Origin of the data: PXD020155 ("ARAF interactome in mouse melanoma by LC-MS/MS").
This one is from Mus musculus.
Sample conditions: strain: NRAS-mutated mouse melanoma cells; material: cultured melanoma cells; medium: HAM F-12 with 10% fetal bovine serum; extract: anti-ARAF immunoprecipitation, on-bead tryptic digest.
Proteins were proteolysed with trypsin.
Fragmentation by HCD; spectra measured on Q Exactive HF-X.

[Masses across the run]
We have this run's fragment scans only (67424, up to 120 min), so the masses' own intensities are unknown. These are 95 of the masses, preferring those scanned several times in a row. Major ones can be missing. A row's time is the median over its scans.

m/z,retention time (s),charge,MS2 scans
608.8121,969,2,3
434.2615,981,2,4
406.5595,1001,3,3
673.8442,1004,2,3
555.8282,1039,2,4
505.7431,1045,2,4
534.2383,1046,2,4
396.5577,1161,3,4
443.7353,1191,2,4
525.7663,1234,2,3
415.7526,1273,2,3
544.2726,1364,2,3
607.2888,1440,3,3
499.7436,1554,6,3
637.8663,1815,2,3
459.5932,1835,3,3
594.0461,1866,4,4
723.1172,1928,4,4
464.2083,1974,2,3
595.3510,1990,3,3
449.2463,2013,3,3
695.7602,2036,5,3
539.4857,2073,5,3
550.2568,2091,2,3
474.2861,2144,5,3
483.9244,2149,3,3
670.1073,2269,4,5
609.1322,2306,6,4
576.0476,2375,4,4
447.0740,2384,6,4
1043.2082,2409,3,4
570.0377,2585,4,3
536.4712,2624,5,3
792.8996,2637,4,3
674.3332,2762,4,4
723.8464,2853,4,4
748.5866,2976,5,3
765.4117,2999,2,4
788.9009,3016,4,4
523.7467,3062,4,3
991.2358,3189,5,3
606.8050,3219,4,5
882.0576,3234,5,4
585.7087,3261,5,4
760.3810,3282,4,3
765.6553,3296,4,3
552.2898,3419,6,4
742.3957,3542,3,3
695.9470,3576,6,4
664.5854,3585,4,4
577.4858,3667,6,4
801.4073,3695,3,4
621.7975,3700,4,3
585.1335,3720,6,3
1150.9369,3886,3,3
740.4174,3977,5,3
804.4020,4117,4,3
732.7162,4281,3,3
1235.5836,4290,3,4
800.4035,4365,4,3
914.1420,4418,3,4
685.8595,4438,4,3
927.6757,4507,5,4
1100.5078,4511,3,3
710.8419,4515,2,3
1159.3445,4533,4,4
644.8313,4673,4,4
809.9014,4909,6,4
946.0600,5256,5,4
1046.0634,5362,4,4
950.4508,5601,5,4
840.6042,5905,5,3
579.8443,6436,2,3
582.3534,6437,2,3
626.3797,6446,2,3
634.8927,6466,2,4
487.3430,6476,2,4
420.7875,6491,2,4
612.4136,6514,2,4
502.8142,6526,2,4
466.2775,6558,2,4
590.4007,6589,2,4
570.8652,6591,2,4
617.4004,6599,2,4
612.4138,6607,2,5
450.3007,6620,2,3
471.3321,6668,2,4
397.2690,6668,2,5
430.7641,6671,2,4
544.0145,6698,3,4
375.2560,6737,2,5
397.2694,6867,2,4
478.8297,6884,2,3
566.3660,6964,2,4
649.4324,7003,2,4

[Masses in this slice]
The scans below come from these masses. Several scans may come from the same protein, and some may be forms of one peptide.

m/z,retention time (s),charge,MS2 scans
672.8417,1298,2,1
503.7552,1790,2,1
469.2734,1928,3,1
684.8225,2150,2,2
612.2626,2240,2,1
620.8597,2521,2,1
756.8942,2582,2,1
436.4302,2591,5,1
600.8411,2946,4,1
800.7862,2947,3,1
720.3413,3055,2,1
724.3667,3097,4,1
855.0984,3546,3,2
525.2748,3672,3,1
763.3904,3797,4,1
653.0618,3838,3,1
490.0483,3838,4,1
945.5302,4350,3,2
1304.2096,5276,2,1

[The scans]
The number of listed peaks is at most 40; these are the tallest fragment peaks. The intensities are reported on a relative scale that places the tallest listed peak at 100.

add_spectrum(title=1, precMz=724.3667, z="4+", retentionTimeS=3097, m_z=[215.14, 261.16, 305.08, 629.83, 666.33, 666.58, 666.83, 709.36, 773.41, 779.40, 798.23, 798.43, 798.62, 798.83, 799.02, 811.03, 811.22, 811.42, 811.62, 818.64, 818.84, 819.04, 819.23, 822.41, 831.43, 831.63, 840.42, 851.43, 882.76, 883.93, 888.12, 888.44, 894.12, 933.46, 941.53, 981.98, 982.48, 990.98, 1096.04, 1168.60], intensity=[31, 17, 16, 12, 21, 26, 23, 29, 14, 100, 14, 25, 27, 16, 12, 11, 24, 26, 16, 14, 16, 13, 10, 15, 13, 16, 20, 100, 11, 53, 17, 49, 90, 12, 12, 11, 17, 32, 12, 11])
Leading candidate: TLQSEPLPERLEVNGREAEEENLNK [0.90]
Source protein: Double-stranded RNA-binding protein Staufen homolog 1 (Stau1, Q9Z108)
Fragment matches: {"b2": 215.14, "y2": 261.16, "y18+++": 709.36, "y20+++": 779.40, "y21+++": 822.41, "y22+++": 851.43, "y23+++": 894.12, "y20++": 1168.60}

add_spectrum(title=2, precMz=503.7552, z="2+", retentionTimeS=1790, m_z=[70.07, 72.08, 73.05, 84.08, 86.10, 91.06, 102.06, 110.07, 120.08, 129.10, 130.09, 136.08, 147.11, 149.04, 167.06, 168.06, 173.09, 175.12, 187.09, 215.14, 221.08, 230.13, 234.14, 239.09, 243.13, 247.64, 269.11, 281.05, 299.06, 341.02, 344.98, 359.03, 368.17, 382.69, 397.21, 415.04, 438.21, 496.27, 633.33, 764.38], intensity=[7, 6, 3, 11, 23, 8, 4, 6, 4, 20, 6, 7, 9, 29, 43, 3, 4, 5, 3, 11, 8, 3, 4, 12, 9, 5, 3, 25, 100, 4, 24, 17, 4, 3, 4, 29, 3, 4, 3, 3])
Leading candidate: LEMHVYSK [0.99]
Source protein: Cleavage and polyadenylation specificity factor subunit 3 (Cpsf3, Q9QXK7)
Fragment matches: {"Imm-V": 72.08, "Imm-K-NH3": 84.08, "Imm-L/I": 86.10, "Imm-E": 102.06, "Imm-H": 110.07, "y1-H2O": 129.10, "y1-NH3": 130.09, "Imm-Y": 136.08, "y1": 147.11, "a2": 215.14, "y2": 234.14, "b2": 243.13, "internal-MHV": 368.17, "y6++": 382.69, "y3": 397.21, "y7-H2O++": 438.21, "y4": 496.27, "y5": 633.33, "y6": 764.38}

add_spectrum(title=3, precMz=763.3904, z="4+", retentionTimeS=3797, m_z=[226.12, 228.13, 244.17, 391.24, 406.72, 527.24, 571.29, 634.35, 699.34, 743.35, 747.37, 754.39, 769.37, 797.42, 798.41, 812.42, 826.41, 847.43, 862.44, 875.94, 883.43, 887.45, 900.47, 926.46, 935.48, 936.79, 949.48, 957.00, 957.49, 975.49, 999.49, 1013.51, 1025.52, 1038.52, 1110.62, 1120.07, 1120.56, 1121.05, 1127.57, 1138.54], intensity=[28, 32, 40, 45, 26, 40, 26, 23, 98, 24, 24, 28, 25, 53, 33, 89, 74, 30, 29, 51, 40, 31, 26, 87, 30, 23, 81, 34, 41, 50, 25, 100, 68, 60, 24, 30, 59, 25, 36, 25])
Leading candidate: TRPSEQLYYLSRAQGFQVEYKDFPK [0.99]
Source protein: Double-stranded RNA-binding protein Staufen homolog 1 (Stau1, Q9Z108)
Fragment matches: {"internal-QV": 228.13, "y2": 244.17, "y3": 391.24, "b7++": 406.72, "b5": 571.29, "y5": 634.35, "b6": 699.34, "y6": 797.42, "b7": 812.42, "b14++": 847.43, "b15++": 875.94, "b22+++": 887.45, "y15++": 900.47, "y7": 926.46, "b16++": 949.48, "y16++": 957.00, "b8-H2O": 957.49, "b8": 975.49, "b17++": 1013.51, "y8": 1025.52, "y17++": 1038.52, "y18++": 1120.07, "b9-H2O": 1120.56, "b19++": 1127.57, "b9": 1138.54}

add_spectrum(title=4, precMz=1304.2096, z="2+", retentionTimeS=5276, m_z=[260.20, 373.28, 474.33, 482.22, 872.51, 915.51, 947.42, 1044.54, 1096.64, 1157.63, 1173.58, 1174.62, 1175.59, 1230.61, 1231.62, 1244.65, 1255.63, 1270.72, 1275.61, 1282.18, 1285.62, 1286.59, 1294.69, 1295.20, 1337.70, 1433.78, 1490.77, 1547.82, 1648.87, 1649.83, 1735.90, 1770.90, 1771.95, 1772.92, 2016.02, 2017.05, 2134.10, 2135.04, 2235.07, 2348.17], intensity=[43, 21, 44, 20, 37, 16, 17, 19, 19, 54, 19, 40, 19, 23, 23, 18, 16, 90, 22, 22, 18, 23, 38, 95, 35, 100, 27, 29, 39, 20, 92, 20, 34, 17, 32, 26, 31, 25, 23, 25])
Leading candidate: ATVTAMIARELLYGGTSPTAETILK [0.90]
Source protein: Double-stranded RNA-binding protein Staufen homolog 1 (Stau1, Q9Z108)
Fragment matches: {"y2": 260.20, "y3": 373.28, "y4": 474.33, "y8": 872.51, "b9": 915.51, "b10": 1044.54, "b11": 1157.63, "y12": 1174.62, "b12": 1270.72, "parent-H2O++": 1295.20, "y13": 1337.70, "b13": 1433.78, "b15": 1547.82, "b16": 1648.87, "b17": 1735.90, "b21": 2134.10, "b23": 2348.17}

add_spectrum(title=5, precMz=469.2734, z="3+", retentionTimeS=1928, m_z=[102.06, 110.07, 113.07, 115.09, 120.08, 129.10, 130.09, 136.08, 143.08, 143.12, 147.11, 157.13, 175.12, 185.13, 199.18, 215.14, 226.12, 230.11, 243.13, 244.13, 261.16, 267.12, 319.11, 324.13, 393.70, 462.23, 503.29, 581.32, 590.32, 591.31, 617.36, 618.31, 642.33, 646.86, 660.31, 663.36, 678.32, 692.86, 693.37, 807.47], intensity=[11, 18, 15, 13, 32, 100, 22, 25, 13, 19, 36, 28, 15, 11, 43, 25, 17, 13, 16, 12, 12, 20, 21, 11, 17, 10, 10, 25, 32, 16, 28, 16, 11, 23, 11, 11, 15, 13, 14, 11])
Leading candidate: IIEDKTFGLKNK [0.90]
Source protein: Zinc finger CCCH domain-containing protein 15 (Zc3h15, Q3TIV5)
Fragment matches: {"Imm-E": 102.06, "Imm-F": 120.08, "y1-H2O": 129.10, "y1-NH3": 130.09, "y1": 147.11, "a2": 199.18, "y2-NH3": 244.13, "y2": 261.16, "y10-H2O++": 581.32, "y10++": 590.32, "y11++": 646.86, "y7": 807.47}

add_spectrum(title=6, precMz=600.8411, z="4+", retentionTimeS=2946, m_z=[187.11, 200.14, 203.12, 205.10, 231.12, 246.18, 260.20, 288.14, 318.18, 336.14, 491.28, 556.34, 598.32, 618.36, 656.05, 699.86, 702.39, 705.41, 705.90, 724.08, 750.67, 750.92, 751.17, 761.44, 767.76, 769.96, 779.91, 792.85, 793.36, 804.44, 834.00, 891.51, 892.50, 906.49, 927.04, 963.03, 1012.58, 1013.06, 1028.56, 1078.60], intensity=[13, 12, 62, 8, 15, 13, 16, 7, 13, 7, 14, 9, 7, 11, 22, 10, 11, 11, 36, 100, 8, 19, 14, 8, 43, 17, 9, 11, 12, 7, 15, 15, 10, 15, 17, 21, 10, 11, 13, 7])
Leading candidate: VMGFLADKKPEQGQRVSGILVK [0.90]
Source protein: Cleavage and polyadenylation specificity factor subunit 3 (Cpsf3, Q9QXK7)
Fragment matches: {"internal-VS": 187.11, "a2": 203.12, "internal-GF": 205.10, "b2": 231.12, "y2": 246.18, "b3": 288.14, "internal-GFL": 318.18, "internal-MGF": 336.14, "y15+++": 556.34, "y17+++": 618.36, "y18+++": 656.05, "y13++": 705.90, "y20+++": 724.08, "y14-NH3++": 761.44, "y21+++": 767.76, "y14++": 769.96, "y15++": 834.00, "y16++": 891.51, "y17++": 927.04}

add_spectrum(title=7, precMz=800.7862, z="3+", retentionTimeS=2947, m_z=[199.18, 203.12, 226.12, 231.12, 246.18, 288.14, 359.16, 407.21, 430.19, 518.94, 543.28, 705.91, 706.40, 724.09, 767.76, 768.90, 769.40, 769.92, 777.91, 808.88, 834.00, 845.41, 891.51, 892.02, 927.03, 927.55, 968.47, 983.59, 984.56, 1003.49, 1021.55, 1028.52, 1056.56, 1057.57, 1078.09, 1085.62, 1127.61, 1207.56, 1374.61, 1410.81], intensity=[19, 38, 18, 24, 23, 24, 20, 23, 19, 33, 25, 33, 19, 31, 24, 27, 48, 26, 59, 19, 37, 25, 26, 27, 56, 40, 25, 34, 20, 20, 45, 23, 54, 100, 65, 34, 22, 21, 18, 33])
Same neutral mass as scan 6, at another charge and at about the same time. Recurring here: scan 6's b2, b3, y2, y13++, y15++, y16++, y17++ and y20+++.
Leading candidate: VMGFLADKKPEQGQRVSGILVK [0.90]
Source protein: Cleavage and polyadenylation specificity factor subunit 3 (Cpsf3, Q9QXK7)
Fragment matches: {"a2": 203.12, "b2": 231.12, "y2": 246.18, "b3": 288.14, "y13++": 705.91, "y20+++": 724.09, "y15++": 834.00, "b8-NH3": 845.41, "y16++": 891.51, "y17++": 927.03, "y18++": 983.59, "b19++": 1021.55, "b20++": 1078.09, "y20++": 1085.62, "b21++": 1127.61, "y13": 1410.81}

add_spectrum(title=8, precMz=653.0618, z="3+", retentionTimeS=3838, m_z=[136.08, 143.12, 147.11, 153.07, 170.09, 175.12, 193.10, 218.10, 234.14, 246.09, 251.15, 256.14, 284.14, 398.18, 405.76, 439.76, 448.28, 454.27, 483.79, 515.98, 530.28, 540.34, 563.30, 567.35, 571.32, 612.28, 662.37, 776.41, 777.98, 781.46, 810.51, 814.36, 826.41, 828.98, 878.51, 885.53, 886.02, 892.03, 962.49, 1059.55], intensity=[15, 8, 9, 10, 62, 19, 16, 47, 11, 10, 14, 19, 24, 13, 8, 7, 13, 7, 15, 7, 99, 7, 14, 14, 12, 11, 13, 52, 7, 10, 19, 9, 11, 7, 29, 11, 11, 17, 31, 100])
Leading candidate: AVLEQLRRLPPLPAVER [0.90]
Source protein: Double-stranded RNA-binding protein Staufen homolog 1 (Stau1, Q9Z108)
Fragment matches: {"a2": 143.12, "y1": 175.12, "y8++": 439.76, "b8++": 483.79, "b9++": 540.34, "y5": 571.32, "b14++": 777.98, "y7": 781.46, "y14-NH3++": 828.98, "y8": 878.51, "y15-NH3++": 885.53, "b16++": 892.03}
Likely also present: NMPWNVDTLSK/2 at m/z 652.82, with y1 147.11, y2 234.14, b2 246.09, y4 448.28, y5 563.30, y6 662.37, y7 776.41, y8 962.49, y9 1059.55

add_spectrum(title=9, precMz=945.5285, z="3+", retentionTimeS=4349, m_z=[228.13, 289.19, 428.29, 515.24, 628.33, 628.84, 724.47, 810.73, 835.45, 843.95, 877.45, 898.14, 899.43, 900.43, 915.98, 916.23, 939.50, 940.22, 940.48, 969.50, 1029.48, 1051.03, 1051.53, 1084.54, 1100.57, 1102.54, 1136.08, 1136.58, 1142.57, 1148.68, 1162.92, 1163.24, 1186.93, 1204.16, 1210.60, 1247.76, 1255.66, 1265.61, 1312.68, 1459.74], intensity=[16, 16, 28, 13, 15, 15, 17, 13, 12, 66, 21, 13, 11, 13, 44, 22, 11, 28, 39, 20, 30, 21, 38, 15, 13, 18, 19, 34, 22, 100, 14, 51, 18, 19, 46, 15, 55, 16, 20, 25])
Leading candidate: RNAAENMLEILGFKVPQAQPAKPALK [0.90]
Source protein: Double-stranded RNA-binding protein Staufen homolog 1 (Stau1, Q9Z108)
Fragment matches: {"y4": 428.29, "b9++": 515.24, "b11++": 628.33, "b11++ iso1": 628.84, "y7": 724.47, "b15-NH3++": 835.45, "b15++": 843.95, "b8": 900.43, "b9": 1029.48, "b10": 1142.57, "y11": 1148.68, "b22++": 1204.16, "y12": 1247.76, "b11": 1255.66, "b12": 1312.68, "b13": 1459.74}

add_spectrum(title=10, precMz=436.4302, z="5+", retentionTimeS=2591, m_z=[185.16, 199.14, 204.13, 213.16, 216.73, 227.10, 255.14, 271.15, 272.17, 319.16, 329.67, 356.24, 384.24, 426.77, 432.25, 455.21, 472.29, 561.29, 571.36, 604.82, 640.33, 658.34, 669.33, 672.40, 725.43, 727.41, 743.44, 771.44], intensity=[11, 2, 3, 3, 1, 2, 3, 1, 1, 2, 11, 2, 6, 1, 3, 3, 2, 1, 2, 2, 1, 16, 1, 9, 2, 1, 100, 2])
Leading candidate: RNLPVNFEVARESGPPHMK [0.60]; other [0.40]
Source protein: Double-stranded RNA-binding protein Staufen homolog 1 (Stau1, Q9Z108), if the peptide is right
Fragment matches: {"b2": 271.15, "a3": 356.24, "b3": 384.24, "y11++": 604.82, "y12++": 669.33}

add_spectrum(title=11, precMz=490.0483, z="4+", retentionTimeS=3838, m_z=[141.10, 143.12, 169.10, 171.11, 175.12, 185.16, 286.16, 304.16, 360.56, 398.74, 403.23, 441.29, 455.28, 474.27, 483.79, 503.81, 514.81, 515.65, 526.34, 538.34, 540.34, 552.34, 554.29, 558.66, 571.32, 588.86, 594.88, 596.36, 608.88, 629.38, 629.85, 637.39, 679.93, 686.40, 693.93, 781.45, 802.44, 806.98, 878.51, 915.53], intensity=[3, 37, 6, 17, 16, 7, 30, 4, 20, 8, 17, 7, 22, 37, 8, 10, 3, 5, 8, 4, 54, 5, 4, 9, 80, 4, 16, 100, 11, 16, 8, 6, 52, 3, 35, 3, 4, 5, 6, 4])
Same neutral mass as scan 8, in a different charge state and at about the same time. The peaks in common include that scan's b8++, b9++, y1, y5, y7 and y8.
Leading candidate: AVLEQLRRLPPLPAVER [0.99]
Source protein: Double-stranded RNA-binding protein Staufen homolog 1 (Stau1, Q9Z108)
Fragment matches: {"internal-PA-CO": 141.10, "a2": 143.12, "internal-PA": 169.10, "b2": 171.11, "y1": 175.12, "y5++": 286.16, "y2": 304.16, "b9+++": 360.56, "y3": 403.23, "y4": 474.27, "b8++": 483.79, "y13+++": 515.65, "b9++": 540.34, "y5-NH3": 554.29, "y14+++": 558.66, "y5": 571.32, "b10++": 588.86, "y15+++": 596.36, "y16+++": 629.38, "b11++": 637.39, "b12++": 693.93, "y7": 781.45, "y8": 878.51}

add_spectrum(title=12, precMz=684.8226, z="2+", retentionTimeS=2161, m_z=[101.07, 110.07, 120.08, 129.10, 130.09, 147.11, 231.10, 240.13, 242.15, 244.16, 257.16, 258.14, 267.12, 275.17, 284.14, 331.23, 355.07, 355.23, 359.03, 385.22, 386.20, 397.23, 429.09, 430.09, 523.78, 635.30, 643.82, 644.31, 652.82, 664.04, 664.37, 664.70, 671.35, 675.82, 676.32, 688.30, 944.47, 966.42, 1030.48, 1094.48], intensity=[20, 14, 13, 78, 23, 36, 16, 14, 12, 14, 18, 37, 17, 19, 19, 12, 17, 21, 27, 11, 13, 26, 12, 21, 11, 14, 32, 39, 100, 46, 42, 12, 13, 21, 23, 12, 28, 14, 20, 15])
Leading candidate: EEAM(ox)RWFQQK [0.90]
Source protein: Large ribosomal subunit protein uL5 (Rpl11, Q9CXW4)
Fragment matches: {"Imm-Q": 101.07, "Imm-F": 120.08, "y1-H2O": 129.10, "y1-NH3": 130.09, "y1": 147.11, "a2": 231.10, "y2-H2O": 257.16, "y2-NH3": 258.14, "y2": 275.17, "y3-H2O": 385.22, "y3-NH3": 386.20, "parent-CH4SO++": 652.82, "parent-H2O++": 675.82, "parent-NH3++": 676.32, "b7": 966.42, "b8-CH4SO": 1030.48, "b8": 1094.48}

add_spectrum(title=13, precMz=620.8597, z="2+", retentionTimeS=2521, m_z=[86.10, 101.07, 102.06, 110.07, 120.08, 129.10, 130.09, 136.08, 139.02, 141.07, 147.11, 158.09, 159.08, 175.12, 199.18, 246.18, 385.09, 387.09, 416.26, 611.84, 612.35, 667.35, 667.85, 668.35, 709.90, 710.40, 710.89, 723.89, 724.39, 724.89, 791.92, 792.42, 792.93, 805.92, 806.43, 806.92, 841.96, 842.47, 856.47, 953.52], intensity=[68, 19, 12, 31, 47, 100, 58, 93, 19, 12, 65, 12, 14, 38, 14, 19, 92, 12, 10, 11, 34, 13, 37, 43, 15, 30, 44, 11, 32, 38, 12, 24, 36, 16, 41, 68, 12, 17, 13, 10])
Leading candidate: NAARAVLEQLR [0.90]
Source protein: Double-stranded RNA-binding protein Staufen homolog 1 (Stau1, Q9Z108)
Fragment matches: {"Imm-L/I": 86.10, "Imm-Q": 101.07, "Imm-E": 102.06, "a2": 158.09, "y1": 175.12, "y3": 416.26, "parent-H2O++": 611.84, "parent-NH3++": 612.35, "b9": 953.52}

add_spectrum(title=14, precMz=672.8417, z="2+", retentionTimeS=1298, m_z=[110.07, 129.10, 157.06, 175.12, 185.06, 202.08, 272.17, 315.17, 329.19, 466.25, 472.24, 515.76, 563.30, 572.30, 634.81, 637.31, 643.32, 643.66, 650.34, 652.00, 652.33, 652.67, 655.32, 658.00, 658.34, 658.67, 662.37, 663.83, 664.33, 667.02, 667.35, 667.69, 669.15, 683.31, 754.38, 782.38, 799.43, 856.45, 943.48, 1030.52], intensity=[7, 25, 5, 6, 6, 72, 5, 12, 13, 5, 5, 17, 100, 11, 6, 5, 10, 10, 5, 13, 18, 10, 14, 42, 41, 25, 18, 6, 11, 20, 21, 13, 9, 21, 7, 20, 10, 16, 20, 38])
Leading candidate: SNISSGHVPHGPR [0.99]
Source protein: Double-stranded RNA-binding protein Staufen homolog 1 (Stau1, Q9Z108)
Fragment matches: {"Imm-H": 110.07, "y1": 175.12, "b2-NH3": 185.06, "b2": 202.08, "y2": 272.17, "b3": 315.17, "y3": 329.19, "y4": 466.25, "y9++": 472.24, "y10++": 515.76, "y5": 563.30, "y11++": 572.30, "a7": 655.32, "y6": 662.37, "parent-H2O++": 663.83, "parent-NH3++": 664.33, "b7": 683.31, "a8": 754.38, "b8": 782.38, "y7": 799.43, "y8": 856.45, "y9": 943.48, "y10": 1030.52}

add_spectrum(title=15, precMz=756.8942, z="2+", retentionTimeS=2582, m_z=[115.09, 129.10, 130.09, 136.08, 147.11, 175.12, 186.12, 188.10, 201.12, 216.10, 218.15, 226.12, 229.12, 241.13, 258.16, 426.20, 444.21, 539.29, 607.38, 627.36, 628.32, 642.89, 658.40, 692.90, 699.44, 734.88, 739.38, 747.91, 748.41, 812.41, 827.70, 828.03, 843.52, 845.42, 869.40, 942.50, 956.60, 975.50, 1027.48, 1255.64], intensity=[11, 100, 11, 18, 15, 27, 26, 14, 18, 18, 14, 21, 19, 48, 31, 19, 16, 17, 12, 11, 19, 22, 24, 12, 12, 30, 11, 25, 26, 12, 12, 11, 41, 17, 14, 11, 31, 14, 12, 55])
Leading candidate: TRPSEQLYYLSR [0.90]
Source protein: Double-stranded RNA-binding protein Staufen homolog 1 (Stau1, Q9Z108)
Fragment matches: {"Imm-Y": 136.08, "y1": 175.12, "b2-NH3": 241.13, "b2": 258.16, "y10++": 628.32, "b7": 812.41, "y7": 942.50, "b8": 975.50, "y10": 1255.64}

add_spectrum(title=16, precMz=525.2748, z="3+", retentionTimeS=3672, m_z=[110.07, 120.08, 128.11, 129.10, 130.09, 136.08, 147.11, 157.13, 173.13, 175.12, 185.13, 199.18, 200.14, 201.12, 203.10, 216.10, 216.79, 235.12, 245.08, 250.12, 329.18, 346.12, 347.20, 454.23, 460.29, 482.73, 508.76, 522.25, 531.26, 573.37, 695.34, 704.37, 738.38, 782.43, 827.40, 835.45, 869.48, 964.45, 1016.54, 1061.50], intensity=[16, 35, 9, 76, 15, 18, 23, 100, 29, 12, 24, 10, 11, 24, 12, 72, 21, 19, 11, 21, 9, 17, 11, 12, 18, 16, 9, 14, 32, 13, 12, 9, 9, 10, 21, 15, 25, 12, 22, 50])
Leading candidate: ALTNLPHTDFTLCK [0.85]; other [0.15]
Source protein: Eukaryotic translation initiation factor 3 subunit K (Eif3k, Q9DBZ5)
Fragment matches: {"Imm-H": 110.07, "Imm-F": 120.08, "y1-H2O": 129.10, "y1-NH3": 130.09, "y1": 147.11, "a2": 157.13, "b2": 185.13, "internal-TN": 216.10, "internal-PH": 235.12, "y2": 250.12, "internal-LTN": 329.18, "y8++": 482.73, "y9-H2O++": 522.25, "y9++": 531.26, "y12++": 695.34, "y7": 827.40, "y8": 964.45, "y9": 1061.50}

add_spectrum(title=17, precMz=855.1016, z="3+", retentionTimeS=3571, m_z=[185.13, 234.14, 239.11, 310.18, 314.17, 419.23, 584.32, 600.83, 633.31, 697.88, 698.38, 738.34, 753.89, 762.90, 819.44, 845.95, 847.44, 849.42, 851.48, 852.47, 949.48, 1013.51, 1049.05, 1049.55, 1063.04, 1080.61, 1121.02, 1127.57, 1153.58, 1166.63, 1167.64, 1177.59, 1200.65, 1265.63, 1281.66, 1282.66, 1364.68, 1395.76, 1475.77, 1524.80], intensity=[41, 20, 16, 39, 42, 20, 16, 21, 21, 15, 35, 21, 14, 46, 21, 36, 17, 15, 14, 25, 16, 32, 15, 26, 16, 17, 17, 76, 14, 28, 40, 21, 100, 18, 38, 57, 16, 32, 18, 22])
Relative to scan 3, this peptide measures about 487.25 Da lighter. Shared peaks include scan 3's b14++, b16++, b17++ and b19++. Moved by the same mass: that scan's y6 to 310.18 (y2 here).
Leading candidate: TRPSEQLYYLSRAQGFQVEYK [0.90]
Source protein: Double-stranded RNA-binding protein Staufen homolog 1 (Stau1, Q9Z108)
Fragment matches: {"y2": 310.18, "b14++": 847.44, "parent-NH3+++": 849.42, "b16++": 949.48, "b17++": 1013.51, "b18++": 1063.04, "b19++": 1127.57, "y19++": 1153.58}

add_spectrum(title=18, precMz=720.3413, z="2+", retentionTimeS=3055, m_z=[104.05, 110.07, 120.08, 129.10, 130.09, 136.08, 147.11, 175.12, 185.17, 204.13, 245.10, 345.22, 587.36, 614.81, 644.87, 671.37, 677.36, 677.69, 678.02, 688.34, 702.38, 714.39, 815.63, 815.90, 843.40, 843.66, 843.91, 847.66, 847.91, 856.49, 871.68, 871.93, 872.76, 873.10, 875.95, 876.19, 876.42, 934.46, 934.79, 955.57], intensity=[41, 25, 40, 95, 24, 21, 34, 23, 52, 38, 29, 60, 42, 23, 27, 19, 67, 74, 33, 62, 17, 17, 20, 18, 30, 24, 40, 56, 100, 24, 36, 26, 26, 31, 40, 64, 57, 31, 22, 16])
Leading candidate: (ac)-AMFEQM(ox)RANVGK [0.90]
Source protein: Eukaryotic translation initiation factor 3 subunit K (Eif3k, Q9DBZ5)
Fragment matches: {"Imm-M": 104.05, "Imm-F": 120.08, "y1-H2O": 129.10, "y1-NH3": 130.09, "y1": 147.11, "y2": 204.13, "b2": 245.10, "parent-CH4SO++": 688.34}

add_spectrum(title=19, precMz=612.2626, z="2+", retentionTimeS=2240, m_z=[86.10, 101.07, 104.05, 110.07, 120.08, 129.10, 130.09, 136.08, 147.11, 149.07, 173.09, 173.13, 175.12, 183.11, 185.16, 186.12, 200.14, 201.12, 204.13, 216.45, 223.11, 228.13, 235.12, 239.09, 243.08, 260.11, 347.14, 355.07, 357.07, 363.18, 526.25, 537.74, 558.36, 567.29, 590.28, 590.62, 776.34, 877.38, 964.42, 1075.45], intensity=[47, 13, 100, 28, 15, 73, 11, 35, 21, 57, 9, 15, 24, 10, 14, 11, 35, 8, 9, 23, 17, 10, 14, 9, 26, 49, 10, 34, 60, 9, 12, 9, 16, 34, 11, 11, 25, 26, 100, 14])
Leading candidate: MQSTYSYGMR [0.99]
Source protein: Double-stranded RNA-binding protein Staufen homolog 1 (Stau1, Q9Z108)
Fragment matches: {"Imm-Q": 101.07, "Imm-M": 104.05, "Imm-Y": 136.08, "y1": 175.12, "b2-NH3": 243.08, "b2": 260.11, "b3": 347.14, "y3": 363.18, "y4": 526.25, "y9-H2O++": 537.74, "y6": 776.34, "y7": 877.38, "y8": 964.42, "y9-NH3": 1075.45}

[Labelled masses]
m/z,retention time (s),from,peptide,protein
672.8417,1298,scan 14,SNISSGHVPHGPR,Stau1
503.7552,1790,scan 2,LEMHVYSK,Cpsf3
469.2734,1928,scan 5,IIEDKTFGLKNK,Zc3h15
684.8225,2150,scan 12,EEAM(ox)RWFQQK,Rpl11
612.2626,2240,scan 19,MQSTYSYGMR,Stau1
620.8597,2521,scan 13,NAARAVLEQLR,Stau1
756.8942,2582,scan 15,TRPSEQLYYLSR,Stau1
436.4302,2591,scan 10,RNLPVNFEVARESGPPHMK (uncertain),"Stau1, if the peptide is right"
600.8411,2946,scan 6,VMGFLADKKPEQGQRVSGILVK,Cpsf3
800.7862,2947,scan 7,VMGFLADKKPEQGQRVSGILVK,Cpsf3
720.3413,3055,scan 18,(ac)-AMFEQM(ox)RANVGK,Eif3k
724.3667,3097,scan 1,TLQSEPLPERLEVNGREAEEENLNK,Stau1
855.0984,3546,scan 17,TRPSEQLYYLSRAQGFQVEYK,Stau1
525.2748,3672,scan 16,ALTNLPHTDFTLCK,Eif3k
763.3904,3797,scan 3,TRPSEQLYYLSRAQGFQVEYKDFPK,Stau1
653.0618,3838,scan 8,AVLEQLRRLPPLPAVER,Stau1
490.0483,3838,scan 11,AVLEQLRRLPPLPAVER,Stau1
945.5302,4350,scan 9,RNAAENMLEILGFKVPQAQPAKPALK,Stau1
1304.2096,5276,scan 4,ATVTAMIARELLYGGTSPTAETILK,Stau1

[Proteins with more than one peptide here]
- Scans 1, 3, 4, 8, 9, 11, 13, 14, 15, 17 and 19: 10 peptides of Double-stranded RNA-binding protein Staufen homolog 1 (Stau1, Q9Z108). These scans cover residues 11-20, 71-95, 152-172, 252-277 and 359-421 of its 487 residues. Scan 10 may belong here too.
- Scans 2, 6 and 7: 2 peptides of Cleavage and polyadenylation specificity factor subunit 3 (Cpsf3, Q9QXK7). These scans cover residues 466-487 and 605-612 of its 684 residues.
- Scans 16 and 18: 2 peptides of Eukaryotic translation initiation factor 3 subunit K (Eif3k, Q9DBZ5). These scans cover residues 2-13 and 73-86 of its 218 residues.